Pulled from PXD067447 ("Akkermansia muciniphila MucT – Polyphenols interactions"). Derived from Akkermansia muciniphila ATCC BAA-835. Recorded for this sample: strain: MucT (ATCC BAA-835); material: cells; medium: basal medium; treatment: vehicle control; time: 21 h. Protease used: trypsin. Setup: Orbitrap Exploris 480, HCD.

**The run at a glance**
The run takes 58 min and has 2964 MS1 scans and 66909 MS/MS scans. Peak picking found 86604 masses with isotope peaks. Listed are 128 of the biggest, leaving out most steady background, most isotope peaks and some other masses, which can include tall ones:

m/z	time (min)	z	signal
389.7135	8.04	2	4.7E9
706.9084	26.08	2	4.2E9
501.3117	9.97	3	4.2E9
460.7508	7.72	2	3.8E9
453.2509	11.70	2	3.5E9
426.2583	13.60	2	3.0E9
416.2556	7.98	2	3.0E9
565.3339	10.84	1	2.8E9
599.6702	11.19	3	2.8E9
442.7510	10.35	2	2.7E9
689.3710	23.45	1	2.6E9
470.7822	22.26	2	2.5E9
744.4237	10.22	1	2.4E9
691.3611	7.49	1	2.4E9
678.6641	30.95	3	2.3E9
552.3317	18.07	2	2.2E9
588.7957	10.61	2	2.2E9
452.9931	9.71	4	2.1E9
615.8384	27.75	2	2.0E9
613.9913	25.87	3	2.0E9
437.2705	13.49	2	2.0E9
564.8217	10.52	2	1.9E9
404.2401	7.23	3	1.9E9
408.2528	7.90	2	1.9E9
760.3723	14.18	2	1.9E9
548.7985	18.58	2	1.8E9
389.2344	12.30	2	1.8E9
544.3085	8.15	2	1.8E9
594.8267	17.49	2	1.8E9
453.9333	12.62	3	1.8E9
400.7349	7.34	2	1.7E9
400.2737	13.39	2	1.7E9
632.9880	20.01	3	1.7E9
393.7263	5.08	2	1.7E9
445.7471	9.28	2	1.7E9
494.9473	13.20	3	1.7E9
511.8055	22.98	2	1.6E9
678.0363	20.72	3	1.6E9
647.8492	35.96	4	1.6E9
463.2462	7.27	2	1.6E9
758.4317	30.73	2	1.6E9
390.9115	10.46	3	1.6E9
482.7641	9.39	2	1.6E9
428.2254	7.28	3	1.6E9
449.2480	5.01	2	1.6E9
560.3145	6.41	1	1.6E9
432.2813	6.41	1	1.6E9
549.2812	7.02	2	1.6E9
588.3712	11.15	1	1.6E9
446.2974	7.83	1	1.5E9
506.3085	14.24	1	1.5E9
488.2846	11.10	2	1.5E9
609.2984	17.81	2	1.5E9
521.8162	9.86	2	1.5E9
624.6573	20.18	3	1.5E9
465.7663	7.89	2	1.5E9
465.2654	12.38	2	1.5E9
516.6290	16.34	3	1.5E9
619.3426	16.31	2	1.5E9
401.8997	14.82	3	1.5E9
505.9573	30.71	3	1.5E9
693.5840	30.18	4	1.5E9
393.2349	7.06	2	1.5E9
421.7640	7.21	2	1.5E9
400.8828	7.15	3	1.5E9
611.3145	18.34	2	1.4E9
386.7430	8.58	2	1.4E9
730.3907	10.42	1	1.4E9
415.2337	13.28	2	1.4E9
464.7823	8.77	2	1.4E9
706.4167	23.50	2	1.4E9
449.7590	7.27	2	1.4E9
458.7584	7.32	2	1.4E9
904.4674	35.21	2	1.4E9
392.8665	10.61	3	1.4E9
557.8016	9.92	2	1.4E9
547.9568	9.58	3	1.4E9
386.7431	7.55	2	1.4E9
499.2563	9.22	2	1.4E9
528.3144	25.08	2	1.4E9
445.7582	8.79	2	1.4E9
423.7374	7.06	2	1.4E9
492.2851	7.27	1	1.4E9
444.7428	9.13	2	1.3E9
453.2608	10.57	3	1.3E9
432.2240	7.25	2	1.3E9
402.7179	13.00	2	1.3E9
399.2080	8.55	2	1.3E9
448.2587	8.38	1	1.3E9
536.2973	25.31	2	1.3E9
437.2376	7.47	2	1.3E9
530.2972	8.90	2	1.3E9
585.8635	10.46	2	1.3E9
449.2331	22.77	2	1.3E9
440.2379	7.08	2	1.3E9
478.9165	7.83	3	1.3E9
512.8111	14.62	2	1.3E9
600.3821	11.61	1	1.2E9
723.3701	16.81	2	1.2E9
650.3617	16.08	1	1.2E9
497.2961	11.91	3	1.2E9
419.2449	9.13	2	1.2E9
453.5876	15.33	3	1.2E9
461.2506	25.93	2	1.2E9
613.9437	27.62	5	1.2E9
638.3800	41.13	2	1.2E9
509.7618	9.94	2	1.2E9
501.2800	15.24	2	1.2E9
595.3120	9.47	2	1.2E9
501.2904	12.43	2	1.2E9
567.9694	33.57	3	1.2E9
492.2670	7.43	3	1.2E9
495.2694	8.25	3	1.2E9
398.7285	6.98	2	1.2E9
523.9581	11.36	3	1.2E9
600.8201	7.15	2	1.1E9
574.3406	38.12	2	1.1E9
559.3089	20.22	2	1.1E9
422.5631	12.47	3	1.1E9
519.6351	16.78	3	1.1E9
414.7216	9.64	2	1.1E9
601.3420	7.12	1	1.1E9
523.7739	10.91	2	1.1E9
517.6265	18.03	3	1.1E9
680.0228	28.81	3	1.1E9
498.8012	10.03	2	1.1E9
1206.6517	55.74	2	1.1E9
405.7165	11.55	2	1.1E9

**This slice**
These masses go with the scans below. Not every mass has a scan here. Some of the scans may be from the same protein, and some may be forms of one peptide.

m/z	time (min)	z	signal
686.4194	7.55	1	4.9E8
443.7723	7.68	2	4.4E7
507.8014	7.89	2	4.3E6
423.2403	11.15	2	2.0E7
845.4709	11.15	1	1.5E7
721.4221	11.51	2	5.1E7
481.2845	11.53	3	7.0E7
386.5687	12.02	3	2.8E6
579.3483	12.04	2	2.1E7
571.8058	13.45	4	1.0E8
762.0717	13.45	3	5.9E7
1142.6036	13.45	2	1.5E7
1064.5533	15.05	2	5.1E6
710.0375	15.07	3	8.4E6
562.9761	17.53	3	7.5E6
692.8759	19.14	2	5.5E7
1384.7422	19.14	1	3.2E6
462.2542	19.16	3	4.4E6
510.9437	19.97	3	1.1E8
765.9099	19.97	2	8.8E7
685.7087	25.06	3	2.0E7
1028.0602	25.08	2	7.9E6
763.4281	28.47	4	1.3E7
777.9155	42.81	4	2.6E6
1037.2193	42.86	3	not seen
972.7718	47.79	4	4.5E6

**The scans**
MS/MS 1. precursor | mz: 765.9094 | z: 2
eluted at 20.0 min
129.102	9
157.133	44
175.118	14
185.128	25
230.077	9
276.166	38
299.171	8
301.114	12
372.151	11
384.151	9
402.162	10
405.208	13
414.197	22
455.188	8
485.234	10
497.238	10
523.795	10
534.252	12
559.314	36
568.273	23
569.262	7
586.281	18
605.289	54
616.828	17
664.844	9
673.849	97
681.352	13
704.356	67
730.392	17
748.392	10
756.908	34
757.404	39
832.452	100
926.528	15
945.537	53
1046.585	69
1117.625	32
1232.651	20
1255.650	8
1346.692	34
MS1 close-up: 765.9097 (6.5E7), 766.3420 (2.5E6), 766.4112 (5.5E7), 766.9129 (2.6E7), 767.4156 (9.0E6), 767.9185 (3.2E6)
Call: AINDATIKVAEETR
Assignment confidence: 0.99
Runners-up: none
Protein: Band 7 protein (Amuc_0578, B2UPD8)
Fragment annotation: y7 = 832.452, y12^2+ = 673.849, y9 = 1046.585, y6 = 704.356, y5 = 605.289, y8 = 945.537, a2 = 157.133, precursor-18^2+ 13C = 757.404, y2 = 276.166, y10^2+ = 559.314, precursor-18^2+ = 756.908, y12 = 1346.692, y10 = 1117.625, b2 = 185.128, b6-18 = 568.273, b4 = 414.197, y11 = 1232.651, b6 = 586.281, y13^2+ = 730.392, y11^2+ = 616.828, b9 = 926.528, y1 = 175.118, y3 = 405.208, b7-18 = 681.352, y4 = 534.252, internal NDA = 301.114, b5 = 485.234, y9^2+ = 523.795, internal NDAT = 402.162, internal ND = 230.077, y12-18^2+ = 664.844, b12 = 1255.650, b3 = 299.171

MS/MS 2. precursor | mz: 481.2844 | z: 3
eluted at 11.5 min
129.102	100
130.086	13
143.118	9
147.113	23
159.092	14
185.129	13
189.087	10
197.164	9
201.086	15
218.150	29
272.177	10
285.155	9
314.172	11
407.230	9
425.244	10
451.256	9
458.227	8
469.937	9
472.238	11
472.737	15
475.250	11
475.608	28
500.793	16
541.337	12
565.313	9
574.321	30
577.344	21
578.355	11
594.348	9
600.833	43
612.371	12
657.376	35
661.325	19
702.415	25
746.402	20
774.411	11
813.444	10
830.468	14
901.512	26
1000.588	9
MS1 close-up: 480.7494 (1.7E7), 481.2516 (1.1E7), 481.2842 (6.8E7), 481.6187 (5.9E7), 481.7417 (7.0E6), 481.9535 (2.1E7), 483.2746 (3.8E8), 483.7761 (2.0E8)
Call: KLAEVAQKVQEAK
Assignment confidence: 0.99
Runners-up: none
Protein: Band 7 protein (Amuc_0578, B2UPD8)
Fragment annotation: y1-18 = 129.102, y11^2+ = 600.833, y12^2+ = 657.376, y5 = 574.321, y2 = 218.150, precursor-17^3+ = 475.608, y8 = 901.512, y6 = 702.415, y1 = 147.113, y9^2+ = 500.793, internal AE = 201.086, y7 = 830.468, y1-17 = 130.086, internal LA = 185.129, b6 = 612.371, b5 = 541.337, y4 = 475.250, internal LAE = 314.172, b4-17 = 425.244, y7-17 = 813.444, y10^2+ = 565.313, y9 = 1000.588, y8^2+ = 451.256, y7-17^2+ = 407.230, y4-17 = 458.227

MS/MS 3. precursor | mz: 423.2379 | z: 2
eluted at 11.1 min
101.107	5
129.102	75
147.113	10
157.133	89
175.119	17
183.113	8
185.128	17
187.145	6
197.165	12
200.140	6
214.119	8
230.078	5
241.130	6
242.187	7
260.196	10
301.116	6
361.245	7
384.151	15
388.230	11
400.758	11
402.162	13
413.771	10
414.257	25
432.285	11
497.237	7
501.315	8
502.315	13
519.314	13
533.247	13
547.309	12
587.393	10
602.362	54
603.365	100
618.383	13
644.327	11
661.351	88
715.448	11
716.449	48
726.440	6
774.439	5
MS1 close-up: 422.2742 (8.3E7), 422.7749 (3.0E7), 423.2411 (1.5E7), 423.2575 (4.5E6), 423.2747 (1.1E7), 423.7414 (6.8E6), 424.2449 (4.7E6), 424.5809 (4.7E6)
Compared with scan 1, the neutral mass is about 685.34 Da lighter. The peaks in common include that scan's b2. Moved by the same mass: scan 1's y7 to 147.113 (y1 here), y8 to 260.196 (y2 here), y9 to 361.245 (y3 here), y10 to 432.285 (y4 here), y11 to 547.309 (y5 here).
Call: AINDATIK
Assignment confidence: 0.90
Runners-up: none
Protein: Band 7 protein (Amuc_0578, B2UPD8)
Fragment annotation: a2 = 157.133, y6 = 661.351, y1-18 = 129.102, b2 = 185.128, internal NDAT = 402.162, y5 = 547.309, y4 = 432.285, y6-17 = 644.327, y2 = 260.196, y1 = 147.113, y3 = 361.245, internal NDA = 301.116, imm(K) = 101.107, y7 = 774.439
Another precursor seems to contribute: KITLAAAR/2 at m/z 422.27, with y1 = 175.119, b2 = 242.187, y4 = 388.230, y5 = 501.315, y6 = 602.362, y7 = 715.448

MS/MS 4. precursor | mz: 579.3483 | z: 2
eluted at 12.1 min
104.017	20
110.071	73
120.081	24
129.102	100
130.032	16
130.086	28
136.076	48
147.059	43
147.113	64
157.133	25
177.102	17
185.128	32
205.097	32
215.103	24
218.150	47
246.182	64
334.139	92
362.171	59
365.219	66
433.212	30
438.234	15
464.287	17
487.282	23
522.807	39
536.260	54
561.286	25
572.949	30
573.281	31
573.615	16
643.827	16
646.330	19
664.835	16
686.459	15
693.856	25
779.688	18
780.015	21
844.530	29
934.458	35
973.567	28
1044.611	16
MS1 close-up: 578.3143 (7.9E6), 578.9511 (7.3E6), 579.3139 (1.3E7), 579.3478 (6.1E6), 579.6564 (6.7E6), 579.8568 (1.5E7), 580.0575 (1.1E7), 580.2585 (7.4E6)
Call: IAESAAKLQVK
Assignment confidence: 0.99
Runners-up: none
Protein: Band 7 protein (Amuc_0578, B2UPD8)
Fragment annotation: y1-18 = 129.102, y2 = 246.182, y1 = 147.113, y10^2+ = 522.807, b2 = 185.128, y8 = 844.530, y9 = 973.567, y1-17 = 130.086, a2 = 157.133, y9^2+ = 487.282, y10 = 1044.611, y6 = 686.459

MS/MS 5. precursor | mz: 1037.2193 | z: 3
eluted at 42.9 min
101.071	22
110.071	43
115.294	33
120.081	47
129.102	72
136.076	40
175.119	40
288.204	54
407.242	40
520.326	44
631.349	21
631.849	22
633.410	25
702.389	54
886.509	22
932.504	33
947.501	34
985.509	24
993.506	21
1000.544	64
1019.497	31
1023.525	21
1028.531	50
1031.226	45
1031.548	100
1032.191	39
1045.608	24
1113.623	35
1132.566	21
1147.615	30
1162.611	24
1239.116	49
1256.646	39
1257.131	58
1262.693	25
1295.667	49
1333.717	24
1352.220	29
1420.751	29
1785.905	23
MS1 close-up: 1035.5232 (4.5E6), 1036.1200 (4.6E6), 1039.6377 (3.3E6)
Call: VGLHLINANITDIQ[Deamidated]DASGYINALGKEAAAR
Assignment confidence: 0.55
Runners-up: VGLHLIN[Deamidated]ANITDIQDASGYINALGKEAAAR, 0.10; VGLHLINAN[Deamidated]ITDIQDASGYINALGKEAAAR, 0.10
Localization is not certain.
Protein: Band 7 protein (Amuc_0578, B2UPD8), if the peptide is right
Fragment annotation, assuming the first: precursor-17^3+ = 1031.548, a2 = 129.102, y10 = 1000.544, y7 = 702.389, y24^2+ = 1239.116, y25^2+ = 1295.667, precursor-18^3+ = 1031.226, b5 = 520.326, imm(H) = 110.071, y1 = 175.119, b4 = 407.242, imm(Y) = 136.076, y11 = 1113.623, y26^2+ = 1352.220, y14 = 1420.751, b6 = 633.410, y13 = 1333.717, b10 = 1045.608, y9 = 886.509, b12^2+ 13C = 631.849, b12^2+ = 631.349

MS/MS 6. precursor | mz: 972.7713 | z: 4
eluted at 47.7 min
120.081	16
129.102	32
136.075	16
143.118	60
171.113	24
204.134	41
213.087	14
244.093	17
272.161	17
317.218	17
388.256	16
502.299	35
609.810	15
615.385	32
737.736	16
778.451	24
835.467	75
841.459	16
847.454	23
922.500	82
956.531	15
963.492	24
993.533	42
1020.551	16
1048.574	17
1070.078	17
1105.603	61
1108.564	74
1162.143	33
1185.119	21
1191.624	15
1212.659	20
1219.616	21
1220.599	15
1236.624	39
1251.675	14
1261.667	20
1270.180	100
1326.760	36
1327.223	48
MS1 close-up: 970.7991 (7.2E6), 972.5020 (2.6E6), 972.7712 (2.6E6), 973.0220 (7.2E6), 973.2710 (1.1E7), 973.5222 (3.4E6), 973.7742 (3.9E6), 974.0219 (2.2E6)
Call: GITEGVDVELHKVGLHLINANITDIQDASGYINALGK
Assignment confidence: 0.99
Runners-up: none
Protein: Band 7 protein (Amuc_0578, B2UPD8)
Fragment annotation: b24^2+ = 1270.180, y9 = 922.500, y8 = 835.467, y11 = 1108.564, b21^2+ = 1105.603, a2 = 143.118, y10 = 993.533, y2 = 204.134, y12 = 1236.624, y5 = 502.299, b22^2+ = 1162.143, y6 = 615.385, y1-18 = 129.102, y7 = 778.451, b2 = 171.113, b23^2+ = 1212.659, internal QD = 244.093, b20^2+ = 1048.574, b3 = 272.161, y3 = 317.218, y4 = 388.256, imm(Y) = 136.075, y12-18^2+ = 609.810

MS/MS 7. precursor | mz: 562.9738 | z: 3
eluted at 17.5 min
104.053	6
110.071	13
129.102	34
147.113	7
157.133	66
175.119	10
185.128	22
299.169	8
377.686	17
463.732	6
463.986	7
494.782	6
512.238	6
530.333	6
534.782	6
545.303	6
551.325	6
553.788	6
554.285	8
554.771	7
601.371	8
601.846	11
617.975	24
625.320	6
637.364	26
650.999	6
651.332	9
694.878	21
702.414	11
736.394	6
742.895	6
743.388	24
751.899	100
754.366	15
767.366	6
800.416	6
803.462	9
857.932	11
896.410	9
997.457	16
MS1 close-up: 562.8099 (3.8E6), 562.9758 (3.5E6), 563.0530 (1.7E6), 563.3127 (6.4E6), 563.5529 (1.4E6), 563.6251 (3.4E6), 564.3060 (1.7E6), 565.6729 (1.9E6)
Compared with scan 1, the neutral mass is about 156.10 Da heavier. The peaks in common include that scan's b2, b3 and y1. Moved by the same mass, divided by the ion's charge: that scan's y9^2+ to 601.846 (y10^2+ here), y10^2+ to 637.364 (y11^2+ here), y11^2+ to 694.878 (y12^2+ here), y12^2+ to 751.899 (y13^2+ here).
Call: AINDATIKVAEETRR
Assignment confidence: 0.90
Runners-up: none
Protein: Band 7 protein (Amuc_0578, B2UPD8)
Fragment annotation: y13^2+ = 751.899, a2 = 157.133, y11^2+ = 637.364, b2 = 185.128, y12^2+ = 694.878, y10^2+ = 601.846, y1 = 175.119, b3 = 299.169, y9^2+ = 551.325, y8^2+ = 494.782, y13-18^2+ = 742.895
Another precursor seems to contribute: MRHSLEMTTAIQAAK/3 at m/z 563.29, with y1 = 147.113, b4 = 512.238, y5 = 530.333, y6 = 601.371, b5 = 625.320, y7 = 702.414, b6 = 754.366, y8 = 803.462

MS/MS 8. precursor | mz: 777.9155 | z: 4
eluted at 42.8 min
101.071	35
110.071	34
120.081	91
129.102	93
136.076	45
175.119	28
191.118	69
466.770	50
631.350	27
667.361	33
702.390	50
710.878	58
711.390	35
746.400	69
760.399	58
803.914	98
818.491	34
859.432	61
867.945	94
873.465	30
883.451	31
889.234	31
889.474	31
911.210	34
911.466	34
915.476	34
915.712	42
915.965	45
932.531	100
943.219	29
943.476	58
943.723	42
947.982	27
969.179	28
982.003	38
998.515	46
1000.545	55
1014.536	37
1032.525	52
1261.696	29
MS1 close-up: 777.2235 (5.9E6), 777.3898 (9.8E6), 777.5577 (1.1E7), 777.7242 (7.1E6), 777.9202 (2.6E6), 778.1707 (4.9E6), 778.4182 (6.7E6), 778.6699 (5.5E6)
Call: VGLHLINANITDIQDASGYINALGKEAAAR
Assignment confidence: 0.90
Runners-up: none
Protein: Band 7 protein (Amuc_0578, B2UPD8)
Fragment annotation: b9 = 932.531, y16^2+ = 803.914, y17^2+ = 867.945, a2 = 129.102, y15^2+ = 746.400, y17-17^2+ = 859.432, y14^2+ = 710.878, y10 = 1000.545, y20^2+ = 1032.525, b9^2+ = 466.770, y7 = 702.390, b19^2+ = 998.515, imm(Y) = 136.076, y18-17^2+ = 915.965, y19^2+ = 982.003, imm(Q) = 101.071, imm(H) = 110.071, y18-18^2+ = 915.476, b8 = 818.491, y13^2+ = 667.361, b12 = 1261.696, y1 = 175.119, b12^2+ = 631.350

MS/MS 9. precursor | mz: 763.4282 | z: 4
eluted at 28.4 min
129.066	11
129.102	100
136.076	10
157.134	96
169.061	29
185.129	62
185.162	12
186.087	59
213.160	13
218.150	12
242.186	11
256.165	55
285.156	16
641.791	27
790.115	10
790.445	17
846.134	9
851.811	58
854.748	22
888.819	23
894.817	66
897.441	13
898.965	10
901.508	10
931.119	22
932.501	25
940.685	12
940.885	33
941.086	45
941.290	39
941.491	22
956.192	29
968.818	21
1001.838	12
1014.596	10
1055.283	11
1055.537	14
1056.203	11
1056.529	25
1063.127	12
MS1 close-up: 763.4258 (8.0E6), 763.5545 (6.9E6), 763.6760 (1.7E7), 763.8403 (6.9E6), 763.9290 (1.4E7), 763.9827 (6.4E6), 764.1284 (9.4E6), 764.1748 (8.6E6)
Call: AIAIEGQNEAQIKIAESAAKLQVKQAEAK
Assignment confidence: 0.90
Runners-up: none
Protein: Band 7 protein (Amuc_0578, B2UPD8)
Fragment annotation: y1-18 = 129.102, a2 = 157.134, y25^3+ = 894.817, b2 = 185.129, internal GQ = 186.087, y24^3+ = 851.811, b3 = 256.165, y27^3+ = 956.192, y26^3+ = 932.501, y22^3+ 13C = 790.445, y20^2+ = 1063.127, y2 = 218.150, internal IK = 242.186, y9 = 1014.596, y22^3+ = 790.115, y8 = 901.508

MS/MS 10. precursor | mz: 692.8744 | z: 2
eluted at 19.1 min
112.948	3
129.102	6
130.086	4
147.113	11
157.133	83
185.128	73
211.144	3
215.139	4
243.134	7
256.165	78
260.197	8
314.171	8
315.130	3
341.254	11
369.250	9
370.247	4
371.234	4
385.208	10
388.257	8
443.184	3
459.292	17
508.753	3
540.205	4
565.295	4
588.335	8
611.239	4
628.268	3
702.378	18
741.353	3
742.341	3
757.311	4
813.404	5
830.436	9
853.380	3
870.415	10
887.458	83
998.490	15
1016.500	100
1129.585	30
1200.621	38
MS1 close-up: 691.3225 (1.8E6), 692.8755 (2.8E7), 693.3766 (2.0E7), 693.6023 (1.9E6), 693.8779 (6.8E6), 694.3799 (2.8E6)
Call: AIAIEGQNEAQIK
Assignment confidence: 0.99
Runners-up: none
Protein: Band 7 protein (Amuc_0578, B2UPD8)
Fragment annotation: y9 = 1016.500, y8 = 887.458, a2 = 157.133, b3 = 256.165, b2 = 185.128, y11 = 1200.621, y10 = 1129.585, y6 = 702.378, y4 = 459.292, y9-18 = 998.490, y1 = 147.113, a4 = 341.254, b4 = 369.250, y7 = 830.436, y3 = 388.257, internal AIE = 314.171, y2 = 260.197, y5 = 588.335, internal IE = 243.134, y1-18 = 129.102, y7-17 = 813.404, y1-17 = 130.086, internal IE-28 = 215.139, y10^2+ = 565.295, y3-18 = 370.247, y9^2+ = 508.753, internal EGQ = 315.130

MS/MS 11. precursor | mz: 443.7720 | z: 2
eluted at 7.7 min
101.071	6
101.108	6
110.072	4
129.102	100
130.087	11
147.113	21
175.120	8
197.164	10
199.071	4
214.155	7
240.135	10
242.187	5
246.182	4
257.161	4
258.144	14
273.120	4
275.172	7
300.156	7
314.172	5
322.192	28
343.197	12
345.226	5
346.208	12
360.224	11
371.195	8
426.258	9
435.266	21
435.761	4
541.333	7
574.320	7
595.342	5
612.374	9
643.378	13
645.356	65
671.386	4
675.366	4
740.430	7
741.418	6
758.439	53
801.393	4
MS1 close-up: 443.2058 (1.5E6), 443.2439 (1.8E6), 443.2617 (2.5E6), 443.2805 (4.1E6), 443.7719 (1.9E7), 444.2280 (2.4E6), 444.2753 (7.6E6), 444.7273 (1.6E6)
Compared with scan 2, the neutral mass is about 555.30 Da lighter. The peaks in common include scan 2's b5, b6 and y1. Shifted by that mass: scan 2's y7 to 275.172 (y2 here), y8 to 346.208 (y3 here).
Call: KLAEVAQK
Assignment confidence: 0.99
Runners-up: none
Protein: Band 7 protein (Amuc_0578, B2UPD8)
Fragment annotation: y1-18 = 129.102, y6 = 645.356, y7 = 758.439, y1 = 147.113, y2-17 = 258.144, y3 = 346.208, y1-17 = 130.087, b6 = 612.374, internal AEVA = 371.195, b7 = 740.430, b5 = 541.333, internal AEV = 300.156, y2 = 275.172, y5 = 574.320, imm(Q) = 101.071, a1 = 101.108, y7-17 = 741.418, b2 = 242.187, internal LAE = 314.172, b6-17 = 595.342, y2-18 = 257.161

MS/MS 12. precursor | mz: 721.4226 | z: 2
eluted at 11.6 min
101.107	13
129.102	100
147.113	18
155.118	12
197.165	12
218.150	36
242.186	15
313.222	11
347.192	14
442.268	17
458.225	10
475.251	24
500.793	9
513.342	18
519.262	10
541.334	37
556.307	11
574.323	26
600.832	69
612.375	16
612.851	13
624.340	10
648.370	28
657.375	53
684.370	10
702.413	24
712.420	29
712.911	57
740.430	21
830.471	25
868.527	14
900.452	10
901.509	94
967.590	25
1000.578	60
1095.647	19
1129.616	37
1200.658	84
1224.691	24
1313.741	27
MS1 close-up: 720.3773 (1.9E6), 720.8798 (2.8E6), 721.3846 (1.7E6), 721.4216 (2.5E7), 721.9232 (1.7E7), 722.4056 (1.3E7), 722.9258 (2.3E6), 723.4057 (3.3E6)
Same neutral mass as scan 2, at another charge and at about the same time. Shared peaks include scan 2's y5, y6, y7, y8, y9, y9^2+, y11^2+ and y12^2+.
Call: KLAEVAQKVQEAK
Assignment confidence: 0.99
Runners-up: none
Protein: Band 7 protein (Amuc_0578, B2UPD8)
Fragment annotation: y1-18 = 129.102, y8 = 901.509, y11 = 1200.658, y11^2+ = 600.832, y9 = 1000.578, precursor-17^2+ = 712.911, y12^2+ = 657.375, b5 = 541.334, y10 = 1129.616, y2 = 218.150, precursor-18^2+ = 712.420, b12^2+ = 648.370, y12 = 1313.741, y5 = 574.323, y7 = 830.471, b9 = 967.590, y6 = 702.413, y4 = 475.251, b11 = 1224.691, b7 = 740.430, b10 = 1095.647, y1 = 147.113, a5 = 513.342, b4 = 442.268, b6 = 612.375, b2 = 242.186, b8 = 868.527, y3 = 347.192, a1 = 101.107, b11^2+ = 612.851, b3 = 313.222, y5-18 = 556.307, y4-17 = 458.225, y9^2+ = 500.793

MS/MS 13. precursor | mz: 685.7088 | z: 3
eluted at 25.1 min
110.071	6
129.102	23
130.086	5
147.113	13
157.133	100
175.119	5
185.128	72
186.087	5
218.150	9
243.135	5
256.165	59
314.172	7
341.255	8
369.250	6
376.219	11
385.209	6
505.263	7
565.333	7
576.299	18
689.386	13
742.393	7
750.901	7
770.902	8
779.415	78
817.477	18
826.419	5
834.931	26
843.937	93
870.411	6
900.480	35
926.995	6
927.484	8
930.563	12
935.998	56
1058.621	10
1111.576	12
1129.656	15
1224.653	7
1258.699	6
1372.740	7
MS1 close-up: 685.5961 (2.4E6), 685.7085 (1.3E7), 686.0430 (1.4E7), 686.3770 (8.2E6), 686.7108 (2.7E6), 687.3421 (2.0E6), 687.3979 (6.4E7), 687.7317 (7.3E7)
Compared with scan 10, this peptide measures about 670.37 Da heavier. Shared peaks include that scan's b2, b3, b4 and y1. Moved by the same mass: that scan's y2 to 930.563 (y9 here), y3 to 1058.621 (y10 here), y4 to 1129.656 (y11 here), y5 to 1258.699 (y12 here), y6 to 1372.740 (y13 here).
Call: AIAIEGQNEAQIKIAESAAK
Assignment confidence: 0.99
Runners-up: none
Protein: Band 7 protein (Amuc_0578, B2UPD8)
Fragment annotation: a2 = 157.133, y16^2+ = 843.937, y15^2+ = 779.415, b2 = 185.128, b3 = 256.165, y18^2+ = 935.998, y17^2+ = 900.480, y16-18^2+ = 834.931, y1-18 = 129.102, y6 = 576.299, y8 = 817.477, y11 = 1129.656, y7 = 689.386, y1 = 147.113, y9 = 930.563, y4 = 376.219, y10 = 1058.621, y2 = 218.150, y18-17^2+ = 927.484, a4 = 341.255, y15-17^2+ = 770.902, y11^2+ = 565.333, y13 = 1372.740, y14-17^2+ = 742.393, y5 = 505.263, internal AIE = 314.172, y14^2+ = 750.901, b4 = 369.250, y18-18^2+ = 926.995, y12 = 1258.699, internal IE = 243.135, internal GQ = 186.087, y1-17 = 130.086

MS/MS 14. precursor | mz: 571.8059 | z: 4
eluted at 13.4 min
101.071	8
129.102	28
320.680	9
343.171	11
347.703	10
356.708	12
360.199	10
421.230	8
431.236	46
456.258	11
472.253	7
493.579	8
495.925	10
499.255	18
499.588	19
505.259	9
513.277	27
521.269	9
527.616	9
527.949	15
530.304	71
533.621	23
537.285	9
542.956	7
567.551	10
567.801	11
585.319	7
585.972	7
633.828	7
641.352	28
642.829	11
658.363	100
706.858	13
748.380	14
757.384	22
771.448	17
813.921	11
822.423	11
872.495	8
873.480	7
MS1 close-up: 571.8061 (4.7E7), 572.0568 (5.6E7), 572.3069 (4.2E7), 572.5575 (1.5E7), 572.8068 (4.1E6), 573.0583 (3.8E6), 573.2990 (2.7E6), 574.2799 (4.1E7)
Call: RGEIGKAEAEKDQTIQVANAR
Assignment confidence: 0.99
Runners-up: none
Protein: Band 7 protein (Amuc_0578, B2UPD8)
Fragment annotation: y6 = 658.363, y5 = 530.304, y4 = 431.236, b5 = 513.277, b14^2+ = 757.384, y7 = 771.448, b14-18^2+ = 748.380, b13^2+ = 706.858, b7^2+ = 356.708, b3 = 343.171, b15^2+ = 813.921, y15^2+ = 822.423, precursor-17^4+ 13C = 567.801, b4 = 456.258, b12^2+ = 642.829, y3 = 360.199, precursor-17^4+ = 567.551, b7-18^2+ = 347.703, b14^3+ = 505.259, b10^2+ = 521.269, b8^2+ = 421.230, imm(Q) = 101.071, y8 = 872.495, b12-18^2+ = 633.828, b11^2+ = 585.319, b15^3+ = 542.956

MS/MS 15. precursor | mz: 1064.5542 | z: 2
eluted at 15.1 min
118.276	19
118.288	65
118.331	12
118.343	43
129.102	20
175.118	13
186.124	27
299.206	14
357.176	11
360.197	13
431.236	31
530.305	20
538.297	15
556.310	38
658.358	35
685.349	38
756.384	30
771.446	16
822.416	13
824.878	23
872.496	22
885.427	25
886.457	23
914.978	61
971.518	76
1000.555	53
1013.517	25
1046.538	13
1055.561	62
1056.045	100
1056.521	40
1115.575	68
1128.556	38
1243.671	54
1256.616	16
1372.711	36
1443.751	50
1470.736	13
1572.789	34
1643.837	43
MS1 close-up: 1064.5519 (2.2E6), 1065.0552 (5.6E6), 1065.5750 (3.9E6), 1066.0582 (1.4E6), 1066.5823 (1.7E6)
Compared with scan 14, this peptide measures about 156.10 Da lighter. The peaks in common include scan 14's y3, y4, y5, y6, y7, y8 and y15^2+. Shifted by that mass: scan 14's b5 to 357.176 (b4 here).
Call: GEIGKAEAEKDQTIQVANAR
Assignment confidence: 0.99
Runners-up: none
Protein: Band 7 protein (Amuc_0578, B2UPD8)
Fragment annotation: precursor-17^2+ = 1056.045, y18^2+ = 971.518, y10 = 1115.575, precursor-18^2+ = 1055.561, y17^2+ = 914.978, y11 = 1243.671, y9 = 1000.555, y13 = 1443.751, y15 = 1643.837, b6 = 556.310, b11 = 1128.556, b7 = 685.349, y12 = 1372.711, y6 = 658.358, y14 = 1572.789, y4 = 431.236, b8 = 756.384, internal GK = 186.124, b10 = 1013.517, b9 = 885.427, y16^2+ = 886.457, y8 = 872.496, y5 = 530.305, y7 = 771.446, b12 = 1256.616, b6-18 = 538.297, internal IGK = 299.206, b14 = 1470.736, y3 = 360.197, y1 = 175.118, y15^2+ = 822.416, b4 = 357.176

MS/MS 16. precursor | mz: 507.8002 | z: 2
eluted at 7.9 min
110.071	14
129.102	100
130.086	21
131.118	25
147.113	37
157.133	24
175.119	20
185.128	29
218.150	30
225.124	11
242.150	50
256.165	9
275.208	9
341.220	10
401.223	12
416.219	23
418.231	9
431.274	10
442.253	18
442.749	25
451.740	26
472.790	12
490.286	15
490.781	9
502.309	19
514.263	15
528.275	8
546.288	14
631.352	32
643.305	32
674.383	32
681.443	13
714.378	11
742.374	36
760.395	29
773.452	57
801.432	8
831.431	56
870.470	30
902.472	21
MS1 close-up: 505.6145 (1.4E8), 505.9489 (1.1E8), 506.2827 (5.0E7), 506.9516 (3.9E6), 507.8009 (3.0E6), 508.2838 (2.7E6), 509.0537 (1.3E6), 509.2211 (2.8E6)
Call: LQVKQAEAK
Assignment confidence: 0.99
Runners-up: none
Protein: Band 7 protein (Amuc_0578, B2UPD8)
Fragment annotation: y1-18 = 129.102, y7 = 773.452, b2 = 242.150, y1 = 147.113, y6 = 674.383, y2 = 218.150, y8-17^2+ = 442.749, y1-17 = 130.086, y8-18^2+ = 442.253, y5 = 546.288, b2-17 = 225.124, b3 = 341.220, y4 = 418.231, y5-18 = 528.275

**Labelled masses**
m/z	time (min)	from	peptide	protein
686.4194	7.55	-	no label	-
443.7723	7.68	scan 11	KLAEVAQK	Band 7 protein (B2UPD8)
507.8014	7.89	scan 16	LQVKQAEAK	Band 7 protein (B2UPD8)
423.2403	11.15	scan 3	AINDATIK	Band 7 protein (B2UPD8)
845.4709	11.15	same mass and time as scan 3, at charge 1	AINDATIK	Band 7 protein (B2UPD8)
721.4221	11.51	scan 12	KLAEVAQKVQEAK	Band 7 protein (B2UPD8)
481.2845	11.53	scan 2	KLAEVAQKVQEAK	Band 7 protein (B2UPD8)
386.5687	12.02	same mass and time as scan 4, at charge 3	IAESAAKLQVK	Band 7 protein (B2UPD8)
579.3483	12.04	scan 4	IAESAAKLQVK	Band 7 protein (B2UPD8)
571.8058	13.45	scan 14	RGEIGKAEAEKDQTIQVANAR	Band 7 protein (B2UPD8)
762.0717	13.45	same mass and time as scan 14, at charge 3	RGEIGKAEAEKDQTIQVANAR	Band 7 protein (B2UPD8)
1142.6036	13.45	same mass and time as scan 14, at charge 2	RGEIGKAEAEKDQTIQVANAR	Band 7 protein (B2UPD8)
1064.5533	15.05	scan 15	GEIGKAEAEKDQTIQVANAR	Band 7 protein (B2UPD8)
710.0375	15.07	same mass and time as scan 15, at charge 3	GEIGKAEAEKDQTIQVANAR	Band 7 protein (B2UPD8)
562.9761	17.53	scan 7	AINDATIKVAEETRR	Band 7 protein (B2UPD8)
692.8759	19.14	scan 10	AIAIEGQNEAQIK	Band 7 protein (B2UPD8)
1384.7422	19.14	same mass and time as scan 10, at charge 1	AIAIEGQNEAQIK	Band 7 protein (B2UPD8)
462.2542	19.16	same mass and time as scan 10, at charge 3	AIAIEGQNEAQIK	Band 7 protein (B2UPD8)
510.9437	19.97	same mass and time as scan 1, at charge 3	AINDATIKVAEETR	Band 7 protein (B2UPD8)
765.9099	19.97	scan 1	AINDATIKVAEETR	Band 7 protein (B2UPD8)
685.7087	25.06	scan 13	AIAIEGQNEAQIKIAESAAK	Band 7 protein (B2UPD8)
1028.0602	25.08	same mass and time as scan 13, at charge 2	AIAIEGQNEAQIKIAESAAK	Band 7 protein (B2UPD8)
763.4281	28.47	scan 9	AIAIEGQNEAQIKIAESAAKLQVKQAEAK	Band 7 protein (B2UPD8)
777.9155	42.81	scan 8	VGLHLINANITDIQDASGYINALGKEAAAR	Band 7 protein (B2UPD8)
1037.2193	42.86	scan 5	VGLHLINANITDIQ[Deamidated]DASGYINALGKEAAAR (uncertain)	Band 7 protein (B2UPD8), if the peptide is right
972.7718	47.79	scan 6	GITEGVDVELHKVGLHLINANITDIQDASGYINALGK	Band 7 protein (B2UPD8)

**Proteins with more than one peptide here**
- Scans 1, 2, 3, 4, 6, 7, 8, 9, 10, 11, 12, 13, 14, 15 and 16: 14 peptides of Band 7 protein (Amuc_0578, B2UPD8). These scans cover residues 154-272 of its 500 residues. Scan 5 may belong here too.